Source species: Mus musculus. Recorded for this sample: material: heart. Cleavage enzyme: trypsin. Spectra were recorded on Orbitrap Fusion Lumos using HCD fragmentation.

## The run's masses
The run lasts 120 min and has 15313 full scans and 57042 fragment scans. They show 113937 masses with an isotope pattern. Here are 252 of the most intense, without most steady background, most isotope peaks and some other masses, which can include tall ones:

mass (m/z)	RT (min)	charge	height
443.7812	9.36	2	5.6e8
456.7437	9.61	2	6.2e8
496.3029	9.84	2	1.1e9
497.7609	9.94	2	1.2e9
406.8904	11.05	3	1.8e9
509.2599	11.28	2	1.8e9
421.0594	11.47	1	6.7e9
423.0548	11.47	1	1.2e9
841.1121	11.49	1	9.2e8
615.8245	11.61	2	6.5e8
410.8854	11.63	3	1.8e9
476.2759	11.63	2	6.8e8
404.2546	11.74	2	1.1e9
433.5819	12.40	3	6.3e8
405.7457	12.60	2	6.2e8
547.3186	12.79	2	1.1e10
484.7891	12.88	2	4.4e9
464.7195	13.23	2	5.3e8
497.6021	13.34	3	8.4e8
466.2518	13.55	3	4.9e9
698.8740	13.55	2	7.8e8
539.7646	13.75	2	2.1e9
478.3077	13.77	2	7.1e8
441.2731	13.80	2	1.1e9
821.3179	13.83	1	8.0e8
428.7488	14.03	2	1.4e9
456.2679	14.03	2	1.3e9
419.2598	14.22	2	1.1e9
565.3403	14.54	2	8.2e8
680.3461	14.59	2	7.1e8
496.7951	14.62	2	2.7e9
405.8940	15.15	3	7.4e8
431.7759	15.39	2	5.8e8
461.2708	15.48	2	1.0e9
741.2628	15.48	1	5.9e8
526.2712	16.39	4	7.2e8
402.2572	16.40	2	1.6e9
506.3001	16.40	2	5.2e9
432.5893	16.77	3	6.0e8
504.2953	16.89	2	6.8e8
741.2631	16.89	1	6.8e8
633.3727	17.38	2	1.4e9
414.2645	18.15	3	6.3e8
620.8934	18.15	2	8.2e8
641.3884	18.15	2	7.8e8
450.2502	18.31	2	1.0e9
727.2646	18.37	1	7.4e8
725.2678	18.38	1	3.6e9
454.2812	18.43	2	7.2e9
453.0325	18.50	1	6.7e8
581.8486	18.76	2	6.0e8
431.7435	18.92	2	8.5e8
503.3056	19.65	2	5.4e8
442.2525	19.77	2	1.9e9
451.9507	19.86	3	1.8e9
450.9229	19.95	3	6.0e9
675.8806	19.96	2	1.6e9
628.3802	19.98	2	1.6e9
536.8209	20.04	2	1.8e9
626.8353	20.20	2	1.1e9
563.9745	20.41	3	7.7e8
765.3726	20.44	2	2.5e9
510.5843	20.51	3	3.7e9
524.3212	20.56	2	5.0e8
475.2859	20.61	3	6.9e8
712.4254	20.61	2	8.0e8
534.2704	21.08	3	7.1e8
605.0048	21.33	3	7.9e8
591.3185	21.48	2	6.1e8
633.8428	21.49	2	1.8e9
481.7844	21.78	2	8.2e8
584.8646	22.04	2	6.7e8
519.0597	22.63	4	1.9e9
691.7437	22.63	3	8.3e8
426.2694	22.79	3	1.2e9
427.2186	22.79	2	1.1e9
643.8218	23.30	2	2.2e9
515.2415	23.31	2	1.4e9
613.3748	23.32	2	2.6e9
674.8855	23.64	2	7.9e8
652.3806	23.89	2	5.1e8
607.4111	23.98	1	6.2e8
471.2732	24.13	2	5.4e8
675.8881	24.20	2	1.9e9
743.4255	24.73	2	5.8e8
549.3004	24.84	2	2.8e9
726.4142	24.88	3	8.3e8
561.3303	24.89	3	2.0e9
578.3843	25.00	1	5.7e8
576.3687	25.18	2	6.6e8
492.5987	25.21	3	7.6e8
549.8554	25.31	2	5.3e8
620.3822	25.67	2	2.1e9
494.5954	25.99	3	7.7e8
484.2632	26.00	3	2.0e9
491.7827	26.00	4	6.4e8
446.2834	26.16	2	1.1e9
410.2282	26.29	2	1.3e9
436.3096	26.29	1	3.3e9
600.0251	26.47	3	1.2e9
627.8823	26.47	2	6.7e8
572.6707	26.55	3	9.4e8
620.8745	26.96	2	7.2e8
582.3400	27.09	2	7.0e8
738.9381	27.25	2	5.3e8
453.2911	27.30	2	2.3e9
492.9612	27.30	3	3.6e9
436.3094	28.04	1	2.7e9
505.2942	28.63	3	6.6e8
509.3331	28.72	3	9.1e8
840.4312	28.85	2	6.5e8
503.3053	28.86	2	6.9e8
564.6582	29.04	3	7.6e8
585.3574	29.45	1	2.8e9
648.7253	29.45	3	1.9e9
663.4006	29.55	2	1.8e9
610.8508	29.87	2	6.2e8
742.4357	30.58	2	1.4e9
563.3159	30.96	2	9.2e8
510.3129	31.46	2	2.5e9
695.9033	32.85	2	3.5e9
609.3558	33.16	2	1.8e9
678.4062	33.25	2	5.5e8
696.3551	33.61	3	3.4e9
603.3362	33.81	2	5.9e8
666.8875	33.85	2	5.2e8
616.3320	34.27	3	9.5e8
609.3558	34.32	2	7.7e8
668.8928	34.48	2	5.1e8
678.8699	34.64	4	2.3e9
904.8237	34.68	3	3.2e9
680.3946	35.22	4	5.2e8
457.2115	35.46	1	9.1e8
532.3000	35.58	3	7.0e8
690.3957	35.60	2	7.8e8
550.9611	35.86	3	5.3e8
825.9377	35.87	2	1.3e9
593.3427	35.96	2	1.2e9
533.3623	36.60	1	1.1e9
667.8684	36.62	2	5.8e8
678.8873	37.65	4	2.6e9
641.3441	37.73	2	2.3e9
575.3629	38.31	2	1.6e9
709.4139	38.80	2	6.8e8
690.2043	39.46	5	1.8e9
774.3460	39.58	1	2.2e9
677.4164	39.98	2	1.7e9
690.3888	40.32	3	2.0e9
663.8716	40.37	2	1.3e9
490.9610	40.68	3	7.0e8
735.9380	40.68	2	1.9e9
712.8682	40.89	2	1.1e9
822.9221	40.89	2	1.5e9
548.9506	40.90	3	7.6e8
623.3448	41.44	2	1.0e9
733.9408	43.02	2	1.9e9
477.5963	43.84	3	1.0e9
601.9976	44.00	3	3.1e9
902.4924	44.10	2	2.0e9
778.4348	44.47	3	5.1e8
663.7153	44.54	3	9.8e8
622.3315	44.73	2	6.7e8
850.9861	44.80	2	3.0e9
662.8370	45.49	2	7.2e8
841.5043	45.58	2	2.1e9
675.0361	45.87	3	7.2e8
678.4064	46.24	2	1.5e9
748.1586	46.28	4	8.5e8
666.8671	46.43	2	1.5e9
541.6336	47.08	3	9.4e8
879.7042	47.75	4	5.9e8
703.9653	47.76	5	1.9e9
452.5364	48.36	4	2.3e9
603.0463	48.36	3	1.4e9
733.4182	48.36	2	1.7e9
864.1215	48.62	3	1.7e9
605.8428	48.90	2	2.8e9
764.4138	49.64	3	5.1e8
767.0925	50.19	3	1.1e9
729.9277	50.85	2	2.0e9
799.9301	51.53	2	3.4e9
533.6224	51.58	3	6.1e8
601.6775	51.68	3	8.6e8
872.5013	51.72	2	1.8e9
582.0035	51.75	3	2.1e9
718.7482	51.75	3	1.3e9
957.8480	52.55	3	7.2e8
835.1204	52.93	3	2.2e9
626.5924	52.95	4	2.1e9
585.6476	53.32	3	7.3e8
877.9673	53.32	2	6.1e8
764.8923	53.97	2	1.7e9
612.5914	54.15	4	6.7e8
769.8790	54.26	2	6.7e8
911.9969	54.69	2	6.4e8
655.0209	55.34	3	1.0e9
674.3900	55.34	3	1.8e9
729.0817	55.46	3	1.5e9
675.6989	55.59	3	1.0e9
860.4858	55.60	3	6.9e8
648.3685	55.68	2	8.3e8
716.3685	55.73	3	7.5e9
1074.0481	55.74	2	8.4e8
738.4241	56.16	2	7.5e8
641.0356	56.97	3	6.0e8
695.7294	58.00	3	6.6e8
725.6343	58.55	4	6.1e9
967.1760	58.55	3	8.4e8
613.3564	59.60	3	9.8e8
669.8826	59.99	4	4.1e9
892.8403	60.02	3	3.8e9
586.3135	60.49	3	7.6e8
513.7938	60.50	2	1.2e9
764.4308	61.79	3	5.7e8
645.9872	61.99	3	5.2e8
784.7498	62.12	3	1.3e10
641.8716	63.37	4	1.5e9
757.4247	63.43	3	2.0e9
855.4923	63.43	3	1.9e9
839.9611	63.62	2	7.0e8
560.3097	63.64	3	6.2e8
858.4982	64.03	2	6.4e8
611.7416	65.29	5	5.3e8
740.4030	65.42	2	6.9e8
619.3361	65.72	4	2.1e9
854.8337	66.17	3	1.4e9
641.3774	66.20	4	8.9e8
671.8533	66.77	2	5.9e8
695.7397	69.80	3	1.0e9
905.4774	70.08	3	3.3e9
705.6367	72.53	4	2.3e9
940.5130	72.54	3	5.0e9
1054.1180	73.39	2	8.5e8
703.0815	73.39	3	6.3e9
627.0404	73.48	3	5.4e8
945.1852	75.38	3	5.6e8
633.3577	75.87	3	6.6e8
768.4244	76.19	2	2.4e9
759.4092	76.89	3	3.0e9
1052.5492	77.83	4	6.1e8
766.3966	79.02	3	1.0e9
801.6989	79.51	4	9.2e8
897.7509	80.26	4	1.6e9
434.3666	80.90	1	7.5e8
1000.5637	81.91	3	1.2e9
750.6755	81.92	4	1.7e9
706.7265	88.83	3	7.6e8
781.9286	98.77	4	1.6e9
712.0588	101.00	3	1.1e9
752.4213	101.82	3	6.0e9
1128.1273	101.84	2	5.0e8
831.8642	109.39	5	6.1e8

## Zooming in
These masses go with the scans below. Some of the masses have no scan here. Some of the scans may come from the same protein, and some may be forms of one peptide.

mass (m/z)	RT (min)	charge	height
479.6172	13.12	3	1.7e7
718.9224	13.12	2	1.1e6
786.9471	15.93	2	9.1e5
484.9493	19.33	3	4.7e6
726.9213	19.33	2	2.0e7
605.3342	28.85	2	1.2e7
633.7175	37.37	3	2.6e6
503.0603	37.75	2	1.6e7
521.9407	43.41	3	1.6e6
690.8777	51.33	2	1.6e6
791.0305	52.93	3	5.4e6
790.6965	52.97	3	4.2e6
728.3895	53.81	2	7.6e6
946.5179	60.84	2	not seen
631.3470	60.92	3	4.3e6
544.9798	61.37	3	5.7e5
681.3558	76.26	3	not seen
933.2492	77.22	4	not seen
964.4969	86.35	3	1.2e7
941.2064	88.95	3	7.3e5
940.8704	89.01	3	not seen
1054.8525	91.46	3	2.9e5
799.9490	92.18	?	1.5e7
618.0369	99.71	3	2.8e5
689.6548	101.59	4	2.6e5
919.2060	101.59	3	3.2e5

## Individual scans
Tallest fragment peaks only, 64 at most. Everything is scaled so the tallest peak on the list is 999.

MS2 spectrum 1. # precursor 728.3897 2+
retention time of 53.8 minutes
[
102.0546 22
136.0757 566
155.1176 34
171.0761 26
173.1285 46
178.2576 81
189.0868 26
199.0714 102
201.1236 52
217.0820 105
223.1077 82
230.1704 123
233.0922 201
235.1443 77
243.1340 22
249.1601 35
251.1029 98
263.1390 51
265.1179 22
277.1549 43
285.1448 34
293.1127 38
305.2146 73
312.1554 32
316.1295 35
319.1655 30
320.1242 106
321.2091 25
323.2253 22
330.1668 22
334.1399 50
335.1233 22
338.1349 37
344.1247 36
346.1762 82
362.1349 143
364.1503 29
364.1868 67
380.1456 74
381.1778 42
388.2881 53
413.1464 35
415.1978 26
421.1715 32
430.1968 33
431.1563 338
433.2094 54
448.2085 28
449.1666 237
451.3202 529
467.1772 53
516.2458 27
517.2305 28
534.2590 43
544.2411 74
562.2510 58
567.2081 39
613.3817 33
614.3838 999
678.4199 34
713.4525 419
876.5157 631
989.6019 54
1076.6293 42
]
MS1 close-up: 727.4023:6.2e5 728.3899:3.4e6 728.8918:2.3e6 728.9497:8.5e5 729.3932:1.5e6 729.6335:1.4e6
What each peak is: y1 at 451.3202, y2 at 614.3838, y3 at 713.4525, y4 at 876.5157, y5 at 989.6019, y6 at 1076.6293, b2 at 217.0820, b3 at 380.1456, b4 at 467.1772, b2-H2O at 199.0714, b3-H2O at 362.1349, b4-H2O at 449.1666, b5-H2O at 562.2510, a1 at 102.0546, a2 at 189.0868, internal SI-CO at 173.1285, internal SI at 201.1236, internal SY-CO at 223.1077, internal SY-H2O at 233.0922, internal YV-CO at 235.1443, internal IY-CO at 249.1601, internal SY at 251.1029, internal YV at 263.1390, internal IY at 277.1549, internal SYS-H2O at 320.1242, internal SYS at 338.1349, internal YSI-H2O at 346.1762, internal YSI at 364.1868, immonium Y at 136.0757, whole tag at 305.2146
Proposed peptides:
1. ESYSIYVYK(tmtpro) (very high)
From: H2B.U histone 2 (H2bu2, Q9D2U9) (or a close relative)

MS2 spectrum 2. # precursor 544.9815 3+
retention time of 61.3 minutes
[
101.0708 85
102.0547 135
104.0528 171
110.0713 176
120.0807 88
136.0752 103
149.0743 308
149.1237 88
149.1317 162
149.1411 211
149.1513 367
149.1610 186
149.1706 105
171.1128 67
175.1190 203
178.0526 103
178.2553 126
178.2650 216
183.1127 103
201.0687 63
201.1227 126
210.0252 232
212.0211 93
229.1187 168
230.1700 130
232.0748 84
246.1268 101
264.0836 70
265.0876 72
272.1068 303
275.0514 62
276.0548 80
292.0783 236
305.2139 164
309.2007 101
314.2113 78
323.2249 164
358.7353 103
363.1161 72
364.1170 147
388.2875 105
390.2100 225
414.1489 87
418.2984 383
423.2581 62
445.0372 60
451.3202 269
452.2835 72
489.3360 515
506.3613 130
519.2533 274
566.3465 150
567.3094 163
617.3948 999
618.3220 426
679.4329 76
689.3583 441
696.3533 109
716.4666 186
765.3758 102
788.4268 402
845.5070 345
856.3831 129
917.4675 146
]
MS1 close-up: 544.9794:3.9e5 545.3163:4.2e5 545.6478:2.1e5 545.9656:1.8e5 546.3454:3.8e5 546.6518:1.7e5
What each peak is: y1 at 175.1190, y3 at 390.2100, y4 at 519.2533, y5 at 618.3220, y6 at 689.3583, y7 at 788.4268, y8 at 917.4675, b1 at 418.2984, b2 at 489.3360, b3 at 617.3948, b4 at 716.4666, b5 at 845.5070, immonium Q at 101.0708, immonium E at 102.0547, whole tag at 305.2139
Proposed peptides:
1. (tmtpro)-LAQVEVAVESQR (very high)
From: GrpE protein homolog 2, mitochondrial (Grpel2, O88396)

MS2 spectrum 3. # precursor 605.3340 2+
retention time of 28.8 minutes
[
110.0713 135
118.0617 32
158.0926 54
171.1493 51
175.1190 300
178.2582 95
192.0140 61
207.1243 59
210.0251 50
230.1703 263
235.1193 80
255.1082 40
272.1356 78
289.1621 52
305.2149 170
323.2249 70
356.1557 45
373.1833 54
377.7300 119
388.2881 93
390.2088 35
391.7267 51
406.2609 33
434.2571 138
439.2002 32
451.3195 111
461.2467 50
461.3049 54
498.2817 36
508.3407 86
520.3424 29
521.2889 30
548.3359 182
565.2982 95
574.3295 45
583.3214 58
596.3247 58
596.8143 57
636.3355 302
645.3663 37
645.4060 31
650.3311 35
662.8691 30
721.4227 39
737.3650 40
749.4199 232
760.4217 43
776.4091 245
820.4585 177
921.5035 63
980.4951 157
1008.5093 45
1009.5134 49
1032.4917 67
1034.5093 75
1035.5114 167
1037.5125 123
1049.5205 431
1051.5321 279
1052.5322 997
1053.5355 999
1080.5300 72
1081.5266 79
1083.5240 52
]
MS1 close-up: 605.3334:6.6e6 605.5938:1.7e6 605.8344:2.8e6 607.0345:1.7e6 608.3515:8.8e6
What each peak is: y1 at 175.1190, y2 at 289.1621, y3 at 390.2088, y4 at 461.2467, y5 at 574.3295, y6 at 645.3663, y7 at 776.4091, b1 at 434.2571, b2 at 565.2982, b3 at 636.3355, b4 at 749.4199, b5 at 820.4585, b6 at 921.5035, y1-NH3 at 158.0926, y2-NH3 at 272.1356, y3-NH3 at 373.1833, a1 at 406.2609, a4 at 721.4227, precursor-H2O^2 at 596.3247, precursor-NH3^2 at 596.8143, whole tag at 305.2149
Proposed peptides:
1. (tmtpro)-EMALATNR (very high)
From: Vacuolar protein sorting-associated protein 37C (Vps37c, Q8R105)

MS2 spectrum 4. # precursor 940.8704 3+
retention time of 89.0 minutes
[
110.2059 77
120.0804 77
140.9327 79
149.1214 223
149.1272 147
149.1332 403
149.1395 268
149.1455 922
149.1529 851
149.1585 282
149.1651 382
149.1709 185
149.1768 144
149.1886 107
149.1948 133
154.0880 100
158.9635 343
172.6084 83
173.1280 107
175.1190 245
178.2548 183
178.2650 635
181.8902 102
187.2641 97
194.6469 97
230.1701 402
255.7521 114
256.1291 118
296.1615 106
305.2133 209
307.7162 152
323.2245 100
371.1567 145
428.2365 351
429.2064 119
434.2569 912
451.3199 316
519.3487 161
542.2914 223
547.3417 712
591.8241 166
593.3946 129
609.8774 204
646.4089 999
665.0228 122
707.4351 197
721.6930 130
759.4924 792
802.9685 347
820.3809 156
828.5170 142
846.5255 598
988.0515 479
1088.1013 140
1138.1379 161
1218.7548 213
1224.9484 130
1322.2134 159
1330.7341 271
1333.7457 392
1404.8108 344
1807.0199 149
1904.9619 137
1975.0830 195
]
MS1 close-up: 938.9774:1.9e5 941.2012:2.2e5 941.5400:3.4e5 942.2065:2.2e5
What each peak is: y1 at 175.1190, y7 at 1218.7548, y7^2 at 609.8774, y9 at 1404.8108, y11^2 at 802.9685, y15 at 1975.0830, y15^2 at 988.0515, y17^2 at 1088.1013, b1 at 434.2569, b2 at 547.3417, b3 at 646.4089, b4 at 759.4924, b5 at 846.5255, b5-H2O at 828.5170, a2 at 519.3487, internal SPA at 256.1291, internal PASD at 371.1567, whole tag at 305.2133
Proposed peptides:
1. (tmtpro)-EIVISPASDTVGELEQQLK(tmtpro)R (very high)
From: Protein Hook homolog 1 (Hook1, Q8BIL5)

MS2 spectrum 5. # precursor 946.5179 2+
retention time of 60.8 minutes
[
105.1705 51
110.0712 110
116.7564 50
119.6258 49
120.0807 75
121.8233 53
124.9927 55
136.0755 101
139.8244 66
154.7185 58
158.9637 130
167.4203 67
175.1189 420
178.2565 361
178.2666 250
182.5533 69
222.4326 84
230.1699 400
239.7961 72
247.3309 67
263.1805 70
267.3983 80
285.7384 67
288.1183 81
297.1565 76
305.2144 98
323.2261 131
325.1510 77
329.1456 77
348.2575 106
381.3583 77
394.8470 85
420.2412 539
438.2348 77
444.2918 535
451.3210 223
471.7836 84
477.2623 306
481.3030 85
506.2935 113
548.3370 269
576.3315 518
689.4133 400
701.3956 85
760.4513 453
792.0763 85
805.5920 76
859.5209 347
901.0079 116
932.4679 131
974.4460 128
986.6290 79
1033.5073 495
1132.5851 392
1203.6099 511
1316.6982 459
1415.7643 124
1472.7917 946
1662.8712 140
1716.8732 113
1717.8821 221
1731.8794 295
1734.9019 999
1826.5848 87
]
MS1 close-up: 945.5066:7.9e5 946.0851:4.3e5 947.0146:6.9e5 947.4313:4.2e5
What each peak is: y1 at 175.1189, y4 at 444.2918, y6 at 701.3956, y8 at 932.4679, y9 at 1033.5073, y10 at 1132.5851, y11 at 1203.6099, y12 at 1316.6982, y13 at 1415.7643, y14 at 1472.7917, b1 at 420.2412, b2 at 477.2623, b3 at 576.3315, b4 at 689.4133, b5 at 760.4513, b6 at 859.5209, a3 at 548.3370, internal AQE at 329.1456, whole tag at 305.2144
Proposed peptides:
1. (tmtpro)-DGVLAVTC(cam)AQEGVIR (very high)
From: Acyl-coenzyme A thioesterase 8 (Acot8, P58137)

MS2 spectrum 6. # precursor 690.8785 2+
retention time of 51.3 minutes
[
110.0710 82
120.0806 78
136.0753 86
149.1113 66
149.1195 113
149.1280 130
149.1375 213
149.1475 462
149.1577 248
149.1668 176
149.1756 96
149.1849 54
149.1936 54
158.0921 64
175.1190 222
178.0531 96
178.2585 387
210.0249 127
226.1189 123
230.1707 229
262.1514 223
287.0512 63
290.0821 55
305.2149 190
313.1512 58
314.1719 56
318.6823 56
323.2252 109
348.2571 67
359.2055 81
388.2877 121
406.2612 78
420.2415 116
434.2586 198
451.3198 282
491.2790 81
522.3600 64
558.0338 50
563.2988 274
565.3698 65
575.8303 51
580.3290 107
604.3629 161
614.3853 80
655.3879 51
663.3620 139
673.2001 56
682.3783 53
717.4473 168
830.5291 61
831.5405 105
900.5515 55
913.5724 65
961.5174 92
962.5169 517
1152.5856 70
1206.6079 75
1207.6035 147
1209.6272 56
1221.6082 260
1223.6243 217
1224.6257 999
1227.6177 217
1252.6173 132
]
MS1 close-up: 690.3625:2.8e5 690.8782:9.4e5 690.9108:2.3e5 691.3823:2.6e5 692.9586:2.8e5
What each peak is: y1 at 175.1190, y2 at 262.1514, y8 at 961.5174, b1 at 420.2415, b2 at 491.2790, b3 at 604.3629, b4 at 717.4473, b5 at 830.5291, y1-NH3 at 158.0921, whole tag at 305.2149
Proposed peptides:
1. (tmtpro)-DALLLC(cam)ESR (high)
From: C-type mannose receptor 2 (Mrc2, Q64449)

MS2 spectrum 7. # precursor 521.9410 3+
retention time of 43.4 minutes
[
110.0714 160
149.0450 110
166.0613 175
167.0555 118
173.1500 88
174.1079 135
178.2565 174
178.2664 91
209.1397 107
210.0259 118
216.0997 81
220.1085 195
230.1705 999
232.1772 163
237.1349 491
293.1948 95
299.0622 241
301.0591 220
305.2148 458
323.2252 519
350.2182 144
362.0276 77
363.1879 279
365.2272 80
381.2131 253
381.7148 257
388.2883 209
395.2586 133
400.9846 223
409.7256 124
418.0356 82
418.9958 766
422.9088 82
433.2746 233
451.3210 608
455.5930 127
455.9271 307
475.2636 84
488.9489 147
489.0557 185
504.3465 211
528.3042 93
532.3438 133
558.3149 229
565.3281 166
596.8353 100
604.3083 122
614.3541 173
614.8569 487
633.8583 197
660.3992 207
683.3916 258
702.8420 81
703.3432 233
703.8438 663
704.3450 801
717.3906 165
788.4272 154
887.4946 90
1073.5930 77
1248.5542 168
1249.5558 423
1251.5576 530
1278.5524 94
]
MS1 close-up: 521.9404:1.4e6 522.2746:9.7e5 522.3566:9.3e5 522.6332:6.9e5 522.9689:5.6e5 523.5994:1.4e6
What each peak is: no ion series assigned
Proposed peptides: unknown

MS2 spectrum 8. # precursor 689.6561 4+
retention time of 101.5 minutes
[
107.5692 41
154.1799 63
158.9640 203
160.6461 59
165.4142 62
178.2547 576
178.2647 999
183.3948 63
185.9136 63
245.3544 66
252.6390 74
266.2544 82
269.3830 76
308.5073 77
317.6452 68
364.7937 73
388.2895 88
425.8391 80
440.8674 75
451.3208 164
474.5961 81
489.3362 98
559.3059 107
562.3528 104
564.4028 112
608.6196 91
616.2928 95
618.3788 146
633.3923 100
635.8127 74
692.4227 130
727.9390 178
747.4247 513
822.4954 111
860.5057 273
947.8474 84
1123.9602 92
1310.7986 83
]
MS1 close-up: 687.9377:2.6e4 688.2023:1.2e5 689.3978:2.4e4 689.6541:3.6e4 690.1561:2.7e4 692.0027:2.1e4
What each peak is: y1 at 451.3208, y2 at 564.4028, y4 at 822.4954, y6^2 at 692.4227, y7^2 at 727.9390, b2 at 489.3362, b3 at 618.3788, b4 at 747.4247, b5 at 860.5057, internal AEK(tmtpro) at 633.3923
Proposed peptides:
1. (tmtpro)-ALEELQEAIAEK(tmtpro)EELK(tmtpro) (very high)
From: Protein Hook homolog 1 (Hook1, Q8BIL5)

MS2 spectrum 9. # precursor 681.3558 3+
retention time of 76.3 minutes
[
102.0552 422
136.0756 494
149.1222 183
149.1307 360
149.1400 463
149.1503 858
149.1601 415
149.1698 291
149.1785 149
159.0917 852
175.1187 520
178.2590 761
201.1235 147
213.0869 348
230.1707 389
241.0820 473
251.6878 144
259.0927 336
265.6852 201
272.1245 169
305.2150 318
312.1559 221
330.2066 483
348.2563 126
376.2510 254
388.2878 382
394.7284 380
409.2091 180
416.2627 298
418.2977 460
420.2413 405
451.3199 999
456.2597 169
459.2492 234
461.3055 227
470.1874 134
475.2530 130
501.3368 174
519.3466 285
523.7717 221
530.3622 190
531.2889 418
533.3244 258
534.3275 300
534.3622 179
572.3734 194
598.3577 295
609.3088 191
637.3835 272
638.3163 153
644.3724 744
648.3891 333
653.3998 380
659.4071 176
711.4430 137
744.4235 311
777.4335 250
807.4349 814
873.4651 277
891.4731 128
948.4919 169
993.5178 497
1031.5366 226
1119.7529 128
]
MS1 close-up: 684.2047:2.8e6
What each peak is: y1 at 175.1187, y3 at 416.2627, y4 at 531.2889, y5 at 644.3724, y6 at 807.4349, y7 at 993.5178, b1 at 418.2977, b2 at 519.3466, b3 at 648.3891, b4 at 777.4335, b5 at 891.4731, b6 at 948.4919, b2-H2O at 501.3368, b5-H2O at 873.4651, b7-H2O at 1031.5366, immonium E at 102.0552, immonium Y at 136.0756, immonium W at 159.0917, whole tag at 305.2150
Proposed peptides:
1. (tmtpro)-LTEENGTWYLDQIR (very high)
From: Arylamine N-acetyltransferase 2 (Nat2, P50295) (or a close relative)

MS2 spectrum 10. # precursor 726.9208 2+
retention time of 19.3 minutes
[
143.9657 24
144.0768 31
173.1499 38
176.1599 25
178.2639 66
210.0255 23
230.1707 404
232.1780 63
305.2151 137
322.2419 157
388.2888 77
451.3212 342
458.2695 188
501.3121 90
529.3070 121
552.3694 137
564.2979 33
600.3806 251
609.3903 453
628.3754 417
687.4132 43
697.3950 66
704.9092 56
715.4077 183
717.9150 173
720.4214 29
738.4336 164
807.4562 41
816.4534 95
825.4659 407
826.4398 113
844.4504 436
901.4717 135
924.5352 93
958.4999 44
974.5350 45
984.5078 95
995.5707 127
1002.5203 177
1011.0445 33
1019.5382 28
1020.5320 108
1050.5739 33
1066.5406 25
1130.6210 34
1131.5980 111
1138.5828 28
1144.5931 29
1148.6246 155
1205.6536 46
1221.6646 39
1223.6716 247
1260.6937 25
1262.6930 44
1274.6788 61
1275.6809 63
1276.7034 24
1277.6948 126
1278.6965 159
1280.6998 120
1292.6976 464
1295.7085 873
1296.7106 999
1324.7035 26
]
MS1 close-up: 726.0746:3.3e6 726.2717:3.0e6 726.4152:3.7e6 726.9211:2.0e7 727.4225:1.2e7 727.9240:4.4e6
What each peak is: y1 at 451.3212, y2 at 552.3694, y3 at 609.3903, y4 at 738.4336, y5 at 825.4659, y6 at 924.5352, y7 at 995.5707, b1 at 458.2695, b2 at 529.3070, b3 at 628.3754, b4 at 715.4077, b5 at 844.4504, b6 at 901.4717, b7 at 1002.5203, y4-H2O at 720.4214, y5-H2O at 807.4562, b4-H2O at 697.3950, b5-H2O at 826.4398, b7-H2O at 984.5078, a2 at 501.3121, a3 at 600.3806, a4 at 687.4132, a5 at 816.4534, precursor-H2O^2 at 717.9150, whole tag at 305.2151
Proposed peptides:
1. (tmtpro)-H(ox)AVSEGTK(tmtpro) (high)
From: H2B.U histone 2 (H2bu2, Q9D2U9) (or a close relative)

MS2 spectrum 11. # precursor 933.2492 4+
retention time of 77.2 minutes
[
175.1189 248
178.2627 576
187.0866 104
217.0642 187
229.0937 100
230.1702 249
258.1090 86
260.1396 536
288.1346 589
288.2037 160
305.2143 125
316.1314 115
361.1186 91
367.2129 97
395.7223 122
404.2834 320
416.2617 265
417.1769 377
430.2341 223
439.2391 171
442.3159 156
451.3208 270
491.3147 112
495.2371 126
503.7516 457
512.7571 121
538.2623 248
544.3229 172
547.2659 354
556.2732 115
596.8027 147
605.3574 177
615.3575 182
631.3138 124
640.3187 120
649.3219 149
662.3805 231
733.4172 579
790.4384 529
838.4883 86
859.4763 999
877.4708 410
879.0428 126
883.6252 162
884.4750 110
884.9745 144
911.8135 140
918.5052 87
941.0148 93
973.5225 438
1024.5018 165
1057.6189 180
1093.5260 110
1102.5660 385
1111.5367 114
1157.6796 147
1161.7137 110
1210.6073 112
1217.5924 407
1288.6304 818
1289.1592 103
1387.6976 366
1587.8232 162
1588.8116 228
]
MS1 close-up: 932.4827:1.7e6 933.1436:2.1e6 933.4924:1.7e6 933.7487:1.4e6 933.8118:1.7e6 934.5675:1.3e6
What each peak is: y1 at 451.3208, y2 at 883.6252, y2^2 at 442.3159, y4 at 1161.7137, y6^2 at 879.0428, y9^2 at 1057.6189, y11^2 at 1157.6796, y13^3 at 838.4883, b2 at 288.1346, b3 at 417.1769, y3-NH3^2 at 491.3147, a2 at 260.1396, whole tag at 305.2143
Proposed peptides:
1. TWELANNMQEAQSIDEIYK(tmtpro)YDK(tmtpro)K(tmtpro) (high)
From: COP9 signalosome complex subunit 5 (Cops5, O35864)

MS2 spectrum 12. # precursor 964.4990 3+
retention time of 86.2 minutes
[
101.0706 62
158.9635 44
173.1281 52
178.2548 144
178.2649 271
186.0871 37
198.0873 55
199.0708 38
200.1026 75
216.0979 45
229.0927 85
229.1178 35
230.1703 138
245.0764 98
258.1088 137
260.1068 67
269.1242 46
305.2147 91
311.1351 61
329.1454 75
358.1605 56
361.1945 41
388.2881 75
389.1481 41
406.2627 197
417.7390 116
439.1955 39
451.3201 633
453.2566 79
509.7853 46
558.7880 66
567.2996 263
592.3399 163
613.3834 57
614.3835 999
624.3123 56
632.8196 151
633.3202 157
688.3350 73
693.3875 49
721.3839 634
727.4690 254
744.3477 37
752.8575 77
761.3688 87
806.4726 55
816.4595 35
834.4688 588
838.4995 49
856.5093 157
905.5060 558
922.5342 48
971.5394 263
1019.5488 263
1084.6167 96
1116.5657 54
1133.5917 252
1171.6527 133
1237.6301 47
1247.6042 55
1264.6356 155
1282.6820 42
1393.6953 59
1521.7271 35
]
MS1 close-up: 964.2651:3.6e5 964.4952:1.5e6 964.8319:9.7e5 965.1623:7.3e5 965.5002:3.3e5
What each peak is: y1 at 451.3201, y2 at 614.3835, y3 at 727.4690, y4 at 856.5093, y5 at 971.5394, y6 at 1084.6167, y7 at 1171.6527, b1 at 406.2627, b2 at 592.3399, b3 at 721.3839, b4 at 834.4688, b5 at 905.5060, b6 at 1019.5488, b7 at 1133.5917, b8 at 1264.6356, b10 at 1521.7271, y4-H2O at 838.4995, y8-NH3 at 1282.6820, b4-H2O at 816.4595, b7-NH3 at 1116.5657, b8-NH3 at 1247.6042, a3 at 693.3875, a4 at 806.4726, internal AN at 186.0871, internal QS-H2O at 198.0873, internal AQ at 200.1026, internal QS at 216.0979, internal NN at 229.0927, internal ID at 229.1178, internal DE at 245.0764, internal QE at 258.1088, internal MQ at 260.1068, internal QEA-H2O at 311.1351, internal QEA at 329.1454, internal IDE at 358.1605, internal MQE at 389.1481, immonium Q at 101.0706, whole tag at 305.2147
Proposed peptides:
1. (tmtpro)-TWELANNMQEAQSIDEIYK(tmtpro) (very high)
From: COP9 signalosome complex subunit 5 (Cops5, O35864)

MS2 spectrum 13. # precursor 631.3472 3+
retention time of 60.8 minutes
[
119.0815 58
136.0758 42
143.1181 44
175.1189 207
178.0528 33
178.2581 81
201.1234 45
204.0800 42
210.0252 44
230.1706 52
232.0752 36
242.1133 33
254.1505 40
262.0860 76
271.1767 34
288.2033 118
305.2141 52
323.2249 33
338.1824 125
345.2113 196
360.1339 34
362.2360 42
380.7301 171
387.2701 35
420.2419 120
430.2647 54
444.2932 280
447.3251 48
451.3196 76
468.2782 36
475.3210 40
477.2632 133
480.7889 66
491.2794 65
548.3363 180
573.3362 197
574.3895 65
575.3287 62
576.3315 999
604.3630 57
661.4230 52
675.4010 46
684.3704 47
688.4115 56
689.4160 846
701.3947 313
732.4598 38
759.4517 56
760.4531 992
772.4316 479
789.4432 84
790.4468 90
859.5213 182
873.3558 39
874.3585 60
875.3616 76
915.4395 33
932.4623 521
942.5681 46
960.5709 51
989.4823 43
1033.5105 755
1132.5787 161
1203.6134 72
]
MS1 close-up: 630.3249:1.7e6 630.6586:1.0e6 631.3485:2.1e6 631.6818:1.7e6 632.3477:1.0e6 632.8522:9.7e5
Same neutral mass as scan 5, at another charge and at about the same time. Shared peaks include scan 5's b6, y1, y4, y6, y8, y9, y10 and y11.
What each peak is: y1 at 175.1189, y2 at 288.2033, y3 at 387.2701, y4 at 444.2932, y5 at 573.3362, y6 at 701.3947, y7 at 772.4316, y8 at 932.4623, y9 at 1033.5105, y10 at 1132.5787, y11 at 1203.6134, b1 at 420.2419, b2 at 477.2632, b3 at 576.3315, b4 at 689.4160, b5 at 760.4531, b6 at 859.5213, b7 at 960.5709, y2-NH3 at 271.1767, y6-NH3 at 684.3704, y8-NH3 at 915.4395, a3 at 548.3363, a4 at 661.4230, a5 at 732.4598, internal VT at 201.1234, internal C(cam)A-CO at 204.0800, internal C(cam)A at 232.0752, internal TC(cam) at 262.0860, internal C(cam)AQ at 360.1339, whole tag at 305.2141
Proposed peptides:
1. (tmtpro)-DGVLAVTC(cam)AQEGVIR (very high)
From: Acyl-coenzyme A thioesterase 8 (Acot8, P58137)

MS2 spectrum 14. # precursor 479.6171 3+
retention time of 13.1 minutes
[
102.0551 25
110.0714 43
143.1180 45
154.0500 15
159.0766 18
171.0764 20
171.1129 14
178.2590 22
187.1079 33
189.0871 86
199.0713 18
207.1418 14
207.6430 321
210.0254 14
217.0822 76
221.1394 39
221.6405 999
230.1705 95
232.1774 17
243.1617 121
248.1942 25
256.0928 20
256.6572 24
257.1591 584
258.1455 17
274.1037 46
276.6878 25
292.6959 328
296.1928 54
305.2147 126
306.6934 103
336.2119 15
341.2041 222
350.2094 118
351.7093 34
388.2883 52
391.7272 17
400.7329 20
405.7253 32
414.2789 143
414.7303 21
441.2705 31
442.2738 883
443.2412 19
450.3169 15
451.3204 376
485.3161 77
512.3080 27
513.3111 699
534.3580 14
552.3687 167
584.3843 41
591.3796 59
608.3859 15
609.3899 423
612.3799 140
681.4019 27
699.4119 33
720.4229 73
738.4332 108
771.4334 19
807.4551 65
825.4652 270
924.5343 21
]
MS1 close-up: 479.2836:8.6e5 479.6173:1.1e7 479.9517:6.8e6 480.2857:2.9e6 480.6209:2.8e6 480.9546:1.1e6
Against scan 10, the neutral mass is about 16.00 Da lighter. Shared peaks include scan 10's y1, y2, y3, y4, y5 and y6. Shifted by that mass: scan 10's b1 to 442.2738, b2 to 513.3111, b3 to 612.3799, b4 to 699.4119.
What each peak is: y1 at 451.3204, y2 at 552.3687, y2^2 at 276.6878, y3 at 609.3899, y4 at 738.4332, y5 at 825.4652, y6 at 924.5343, b1 at 442.2738, b1^2 at 221.6405, b2 at 513.3111, b2^2 at 257.1591, b3 at 612.3799, b3^2 at 306.6934, b4 at 699.4119, b4^2 at 350.2094, b5^2 at 414.7303, b6^2 at 443.2412, y2-H2O at 534.3580, y3-H2O at 591.3796, y3-H2O^2 at 296.1928, y4-H2O at 720.4229, y5-H2O at 807.4551, b4-H2O at 681.4019, b4-H2O^2 at 341.2041, b5-H2O^2 at 405.7253, a1 at 414.2789, a2 at 485.3161, a3 at 584.3843, internal AV-CO at 143.1180, internal GT at 159.0766, internal AV at 171.1129, internal VS at 187.1079, internal SE-CO at 189.0871, internal SE-H2O at 199.0713, internal SE at 217.0822, internal SEG-H2O at 256.0928, internal AVS at 258.1455, internal SEG at 274.1037, immonium E at 102.0551, immonium H at 110.0714, whole tag at 305.2147
Proposed peptides:
1. (tmtpro)-HAVSEGTK(tmtpro) (very high)
From: H2B.U histone 2 (H2bu2, Q9D2U9) (or a close relative)

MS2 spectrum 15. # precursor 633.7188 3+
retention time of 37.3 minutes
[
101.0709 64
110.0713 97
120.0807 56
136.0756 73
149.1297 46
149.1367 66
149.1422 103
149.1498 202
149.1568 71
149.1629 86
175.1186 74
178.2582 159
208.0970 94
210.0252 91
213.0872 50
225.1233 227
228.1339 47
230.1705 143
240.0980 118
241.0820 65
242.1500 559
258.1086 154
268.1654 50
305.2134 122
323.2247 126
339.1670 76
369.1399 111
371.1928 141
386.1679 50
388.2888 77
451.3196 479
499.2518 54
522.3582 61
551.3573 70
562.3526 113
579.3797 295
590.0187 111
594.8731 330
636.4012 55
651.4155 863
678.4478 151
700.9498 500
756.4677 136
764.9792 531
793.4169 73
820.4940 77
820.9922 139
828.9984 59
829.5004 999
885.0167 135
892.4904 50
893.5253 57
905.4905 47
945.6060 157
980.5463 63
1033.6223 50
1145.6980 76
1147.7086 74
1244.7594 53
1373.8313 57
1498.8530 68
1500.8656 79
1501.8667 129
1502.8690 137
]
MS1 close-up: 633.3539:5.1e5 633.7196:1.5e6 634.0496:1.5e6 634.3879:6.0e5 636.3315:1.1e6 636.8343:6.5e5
What each peak is: y1 at 451.3196, y2 at 579.3797, y3 at 678.4478, y6 at 945.6060, y7^2 at 551.3573, y8^2 at 594.8731, y9^2 at 651.4155, y10^2 at 700.9498, y11^2 at 764.9792, y12^2 at 829.5004, y13^2 at 893.5253, b2 at 242.1500, b3 at 371.1928, b4 at 499.2518, y2-NH3 at 562.3526, y11-NH3^2 at 756.4677, y12-H2O^2 at 820.4940, y12-NH3^2 at 820.9922, y13-NH3^2 at 885.0167, b2-NH3 at 225.1233, internal QV at 228.1339, internal QE-H2O at 240.0980, internal QE at 258.1086, internal PAV at 268.1654, internal QEQ at 386.1679, immonium Q at 101.0709, whole tag at 305.2134
Proposed peptides:
1. LQEQVLSRPAVVQK(tmtpro) (very high)
From: Large ribosomal subunit protein bL28m (Mrpl28, Q9D1B9)

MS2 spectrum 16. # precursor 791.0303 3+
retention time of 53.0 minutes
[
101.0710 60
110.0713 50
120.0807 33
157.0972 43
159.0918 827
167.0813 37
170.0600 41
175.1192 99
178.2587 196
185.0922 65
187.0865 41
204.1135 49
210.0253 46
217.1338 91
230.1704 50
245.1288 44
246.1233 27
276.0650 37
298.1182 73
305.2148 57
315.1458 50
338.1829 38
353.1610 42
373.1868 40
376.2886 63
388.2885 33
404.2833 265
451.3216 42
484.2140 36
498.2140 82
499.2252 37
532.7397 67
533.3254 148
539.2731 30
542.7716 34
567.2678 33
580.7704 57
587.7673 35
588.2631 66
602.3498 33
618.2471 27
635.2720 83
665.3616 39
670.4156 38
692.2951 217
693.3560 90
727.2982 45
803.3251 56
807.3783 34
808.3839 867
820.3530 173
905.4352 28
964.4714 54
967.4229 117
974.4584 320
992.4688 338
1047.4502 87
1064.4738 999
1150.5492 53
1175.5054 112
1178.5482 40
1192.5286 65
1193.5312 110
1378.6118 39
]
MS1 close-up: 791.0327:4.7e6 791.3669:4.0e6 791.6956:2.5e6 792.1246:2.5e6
What each peak is: y1 at 175.1192, y2 at 338.1829, y3 at 498.2140, y4 at 635.2720, y5 at 692.2951, y6 at 820.3530, y7 at 967.4229, y7^2 at 484.2140, y8 at 1064.4738, y8^2 at 532.7397, y9 at 1192.5286, y10 at 1378.6118, b1 at 404.2833, b2 at 533.3254, b3 at 693.3560, b4 at 808.3839, b5 at 905.4352, b6 at 992.4688, b7 at 1178.5482, y4-NH3 at 618.2471, y6-NH3 at 803.3251, y8-NH3 at 1047.4502, y9-NH3 at 1175.5054, b6-H2O at 974.4584, a1 at 376.2886, a3 at 665.3616, a6 at 964.4714, a7 at 1150.5492, internal PS-CO at 157.0972, internal PS-H2O at 167.0813, internal PS at 185.0922, internal PF-CO at 217.1338, internal PF at 245.1288, internal C(cam)D at 276.0650, internal WQ at 315.1458, internal QPF at 373.1868, internal PFQGH at 567.2678, internal PFQGHC(cam) at 727.2982, immonium Q at 101.0710, immonium H at 110.0713, immonium F at 120.0807, immonium W at 159.0918, whole tag at 305.2148, y9 M+1 at 1193.5312
Proposed peptides:
1. (tmtpro)-VEC(cam)DPSWQPFQGHC(cam)YR picked at isotope +1 (very high)
From: C-type mannose receptor 2 (Mrc2, Q64449)

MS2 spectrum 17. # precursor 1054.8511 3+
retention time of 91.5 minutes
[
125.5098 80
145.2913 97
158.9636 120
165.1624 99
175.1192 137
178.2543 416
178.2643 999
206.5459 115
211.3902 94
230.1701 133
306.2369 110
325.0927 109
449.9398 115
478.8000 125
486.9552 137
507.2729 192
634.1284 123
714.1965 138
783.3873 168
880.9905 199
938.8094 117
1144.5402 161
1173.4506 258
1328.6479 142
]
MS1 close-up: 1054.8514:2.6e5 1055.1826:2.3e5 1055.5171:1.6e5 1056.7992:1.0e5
What each peak is: y1 at 175.1192, y10 at 1173.4506, b2 at 507.2729, b4 at 783.3873, b7 at 1144.5402, b10^2 at 880.9905
Proposed peptides:
1. (tmtpro)-SDFEVFDALK(tmtpro)LDSMESSETSC(cam)R picked at isotope +1 (high)
From: 5'-AMP-activated protein kinase subunit beta-2 (Prkab2, Q6PAM0)

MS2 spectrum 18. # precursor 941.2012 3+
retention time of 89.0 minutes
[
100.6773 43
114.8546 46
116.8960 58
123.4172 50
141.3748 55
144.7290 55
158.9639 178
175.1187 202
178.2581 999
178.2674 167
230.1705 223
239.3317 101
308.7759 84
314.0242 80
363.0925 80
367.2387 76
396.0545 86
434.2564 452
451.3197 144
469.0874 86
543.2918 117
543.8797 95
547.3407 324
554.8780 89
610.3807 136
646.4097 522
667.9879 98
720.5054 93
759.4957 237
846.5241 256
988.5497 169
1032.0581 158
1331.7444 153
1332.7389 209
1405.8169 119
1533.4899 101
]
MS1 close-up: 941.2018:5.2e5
Compared with scan 4, this peptide measures about 0.99 Da heavier. Shared peaks include that scan's b1, b2, b3, b4, b5 and y1.
What each peak is: y1 at 175.1187, y3 at 720.5054, y16^2 at 1032.0581, b1 at 434.2564, b2 at 547.3407, b3 at 646.4097, b4 at 759.4957, b5 at 846.5241, y8-NH3 at 1331.7444, y8-NH3 M+1 at 1332.7389
Proposed peptides:
1. (tmtpro)-EIVISPASDTVGELEQQ(deam)LK(tmtpro)R (low)
2. (tmtpro)-EIVISPASDTVGELEQ(deam)QLK(tmtpro)R (very low)
From: Protein Hook homolog 1 (Hook1, Q8BIL5)

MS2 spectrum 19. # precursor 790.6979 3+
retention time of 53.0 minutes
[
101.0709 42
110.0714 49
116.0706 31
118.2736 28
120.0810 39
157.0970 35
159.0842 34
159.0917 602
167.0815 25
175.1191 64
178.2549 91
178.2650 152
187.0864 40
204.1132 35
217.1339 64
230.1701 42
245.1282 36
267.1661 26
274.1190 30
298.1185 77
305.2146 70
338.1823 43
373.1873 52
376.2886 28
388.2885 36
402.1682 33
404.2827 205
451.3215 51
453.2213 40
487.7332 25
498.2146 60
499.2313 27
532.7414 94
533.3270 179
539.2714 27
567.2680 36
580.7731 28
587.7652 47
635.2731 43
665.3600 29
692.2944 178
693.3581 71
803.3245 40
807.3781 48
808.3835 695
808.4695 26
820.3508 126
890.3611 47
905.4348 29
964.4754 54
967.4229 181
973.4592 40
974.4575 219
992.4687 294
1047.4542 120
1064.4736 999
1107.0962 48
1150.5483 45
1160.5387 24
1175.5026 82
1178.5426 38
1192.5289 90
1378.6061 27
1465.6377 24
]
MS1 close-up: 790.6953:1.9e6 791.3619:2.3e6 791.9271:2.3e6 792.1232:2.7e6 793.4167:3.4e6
What each peak is: y1 at 175.1191, y2 at 338.1823, y3 at 498.2146, y4 at 635.2731, y5 at 692.2944, y6 at 820.3508, y7 at 967.4229, y8 at 1064.4736, y8^2 at 532.7414, y9 at 1192.5289, y10 at 1378.6061, y11 at 1465.6377, b1 at 404.2827, b2 at 533.3270, b3 at 693.3581, b4 at 808.3835, b5 at 905.4348, b6 at 992.4687, b7 at 1178.5426, y6-NH3 at 803.3245, y6-NH3^2 at 402.1682, y8-NH3 at 1047.4542, y9-NH3 at 1175.5026, b6-H2O at 974.4575, b7-H2O at 1160.5387, a1 at 376.2886, a3 at 665.3600, a6 at 964.4754, a7 at 1150.5483, internal PF-CO at 217.1339, internal PF at 245.1282, internal SW at 274.1190, internal QPF at 373.1873, internal PSWQ at 499.2313, internal PFQGH at 567.2680, immonium Q at 101.0709, immonium H at 110.0714, immonium F at 120.0810, immonium W at 159.0917, whole tag at 305.2146
Proposed peptides:
1. (tmtpro)-VEC(cam)DPSWQPFQGHC(cam)YR (very high)
From: C-type mannose receptor 2 (Mrc2, Q64449)

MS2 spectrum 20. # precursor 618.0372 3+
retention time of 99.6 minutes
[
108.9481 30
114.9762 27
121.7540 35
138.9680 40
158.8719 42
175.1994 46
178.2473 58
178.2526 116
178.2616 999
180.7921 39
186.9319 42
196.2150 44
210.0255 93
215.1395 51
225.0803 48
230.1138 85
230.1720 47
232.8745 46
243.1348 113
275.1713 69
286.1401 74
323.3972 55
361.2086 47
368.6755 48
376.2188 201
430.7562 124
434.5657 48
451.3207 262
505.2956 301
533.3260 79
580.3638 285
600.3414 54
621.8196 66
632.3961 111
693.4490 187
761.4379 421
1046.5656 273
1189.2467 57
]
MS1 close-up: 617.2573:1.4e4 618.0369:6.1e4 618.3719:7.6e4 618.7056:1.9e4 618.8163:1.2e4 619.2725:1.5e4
What each peak is: y1 at 451.3207, y2 at 580.3638, y3 at 693.4490, b2 at 533.3260, b3 at 632.3961, b4 at 761.4379, b7 at 1046.5656, internal VAD at 286.1401
Proposed peptides:
1. (tmtpro)-DLVEVADILEK(tmtpro) (very high)
From: GrpE protein homolog 2, mitochondrial (Grpel2, O88396)

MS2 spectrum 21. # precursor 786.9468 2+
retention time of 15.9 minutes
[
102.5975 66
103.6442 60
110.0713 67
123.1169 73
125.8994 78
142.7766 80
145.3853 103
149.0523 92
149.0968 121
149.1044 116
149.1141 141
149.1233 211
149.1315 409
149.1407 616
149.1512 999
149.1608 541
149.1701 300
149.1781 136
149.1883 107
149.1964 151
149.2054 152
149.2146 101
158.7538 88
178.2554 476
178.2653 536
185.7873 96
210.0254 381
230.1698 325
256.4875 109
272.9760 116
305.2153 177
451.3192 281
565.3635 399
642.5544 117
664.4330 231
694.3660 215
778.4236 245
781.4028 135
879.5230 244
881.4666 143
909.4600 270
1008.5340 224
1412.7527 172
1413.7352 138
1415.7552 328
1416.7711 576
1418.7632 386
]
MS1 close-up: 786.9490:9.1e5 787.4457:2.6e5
What each peak is: y1 at 451.3192, y2 at 565.3635, y3 at 664.4330, y5 at 879.5230, b4 at 694.3660, b5 at 781.4028, b6 at 909.4600, b7 at 1008.5340, a6 at 881.4666, whole tag at 305.2153
Proposed peptides:
1. (tmtpro)-TSSNSQVNK(tmtpro) (very high)
From: Serine incorporator 3 (Serinc3, Q9QZI9)

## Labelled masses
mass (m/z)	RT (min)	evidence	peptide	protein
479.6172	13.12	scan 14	(tmtpro)-HAVSEGTK(tmtpro)	H2bu2 (or a close relative)
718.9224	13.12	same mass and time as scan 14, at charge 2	(tmtpro)-HAVSEGTK(tmtpro)	H2bu2 (or a close relative)
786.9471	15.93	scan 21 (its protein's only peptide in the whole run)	(tmtpro)-TSSNSQVNK(tmtpro)	Serinc3 (rests on one peptide)
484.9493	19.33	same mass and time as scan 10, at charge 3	(tmtpro)-H(ox)AVSEGTK(tmtpro)	H2bu2 (or a close relative)
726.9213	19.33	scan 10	(tmtpro)-H(ox)AVSEGTK(tmtpro)	H2bu2 (or a close relative)
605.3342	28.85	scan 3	(tmtpro)-EMALATNR	Vps37c
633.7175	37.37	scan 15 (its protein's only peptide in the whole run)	LQEQVLSRPAVVQK(tmtpro)	Mrpl28 (rests on one peptide)
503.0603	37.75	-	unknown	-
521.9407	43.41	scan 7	unknown	-
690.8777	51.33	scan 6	(tmtpro)-DALLLC(cam)ESR	Mrc2
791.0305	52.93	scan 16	(tmtpro)-VEC(cam)DPSWQPFQGHC(cam)YR picked at isotope +1	Mrc2
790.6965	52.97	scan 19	(tmtpro)-VEC(cam)DPSWQPFQGHC(cam)YR	Mrc2
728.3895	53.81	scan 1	ESYSIYVYK(tmtpro)	H2bu2 (or a close relative)
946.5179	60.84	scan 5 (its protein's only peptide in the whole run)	(tmtpro)-DGVLAVTC(cam)AQEGVIR	Acot8 (rests on one peptide)
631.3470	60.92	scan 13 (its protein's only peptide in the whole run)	(tmtpro)-DGVLAVTC(cam)AQEGVIR	Acot8 (rests on one peptide)
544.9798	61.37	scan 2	(tmtpro)-LAQVEVAVESQR	Grpel2
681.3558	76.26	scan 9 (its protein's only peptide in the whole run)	(tmtpro)-LTEENGTWYLDQIR	Nat2 (or a close relative) (rests on one peptide)
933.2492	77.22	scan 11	TWELANNMQEAQSIDEIYK(tmtpro)YDK(tmtpro)K(tmtpro)	Cops5
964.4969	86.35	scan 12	(tmtpro)-TWELANNMQEAQSIDEIYK(tmtpro)	Cops5
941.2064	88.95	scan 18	(tmtpro)-EIVISPASDTVGELEQQ(deam)LK(tmtpro)R (site uncertain)	Hook1
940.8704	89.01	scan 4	(tmtpro)-EIVISPASDTVGELEQQLK(tmtpro)R	Hook1
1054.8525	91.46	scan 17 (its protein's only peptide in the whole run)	(tmtpro)-SDFEVFDALK(tmtpro)LDSMESSETSC(cam)R picked at isotope +1	Prkab2 (rests on one peptide)
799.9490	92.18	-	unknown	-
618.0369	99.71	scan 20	(tmtpro)-DLVEVADILEK(tmtpro)	Grpel2
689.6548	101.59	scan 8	(tmtpro)-ALEELQEAIAEK(tmtpro)EELK(tmtpro)	Hook1
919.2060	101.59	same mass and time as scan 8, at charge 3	(tmtpro)-ALEELQEAIAEK(tmtpro)EELK(tmtpro)	Hook1

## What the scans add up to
- Scans 1, 10 and 14: 2 peptides of H2B.U histone 2 (H2bu2, Q9D2U9). These scans cover residues 36-44 and 110-117 of its 126 residues. Each could also come from a close relative.
- Scans 2 and 20: 2 peptides of GrpE protein homolog 2, mitochondrial (Grpel2, O88396). These scans cover residues 111-121 and 211-222 of its 224 residues.
- Scans 4, 8 and 18: 2 peptides of Protein Hook homolog 1 (Hook1, Q8BIL5). These scans cover residues 163-198 of its 728 residues.
- Scans 6, 16 and 19: 2 peptides of C-type mannose receptor 2 (Mrc2, Q64449). These scans cover residues 379-394 and 1147-1155 of its 1479 residues.
- Scans 11 and 12: 2 peptides of COP9 signalosome complex subunit 5 (Cops5, O35864). These scans cover residues 12-34 of its 334 residues.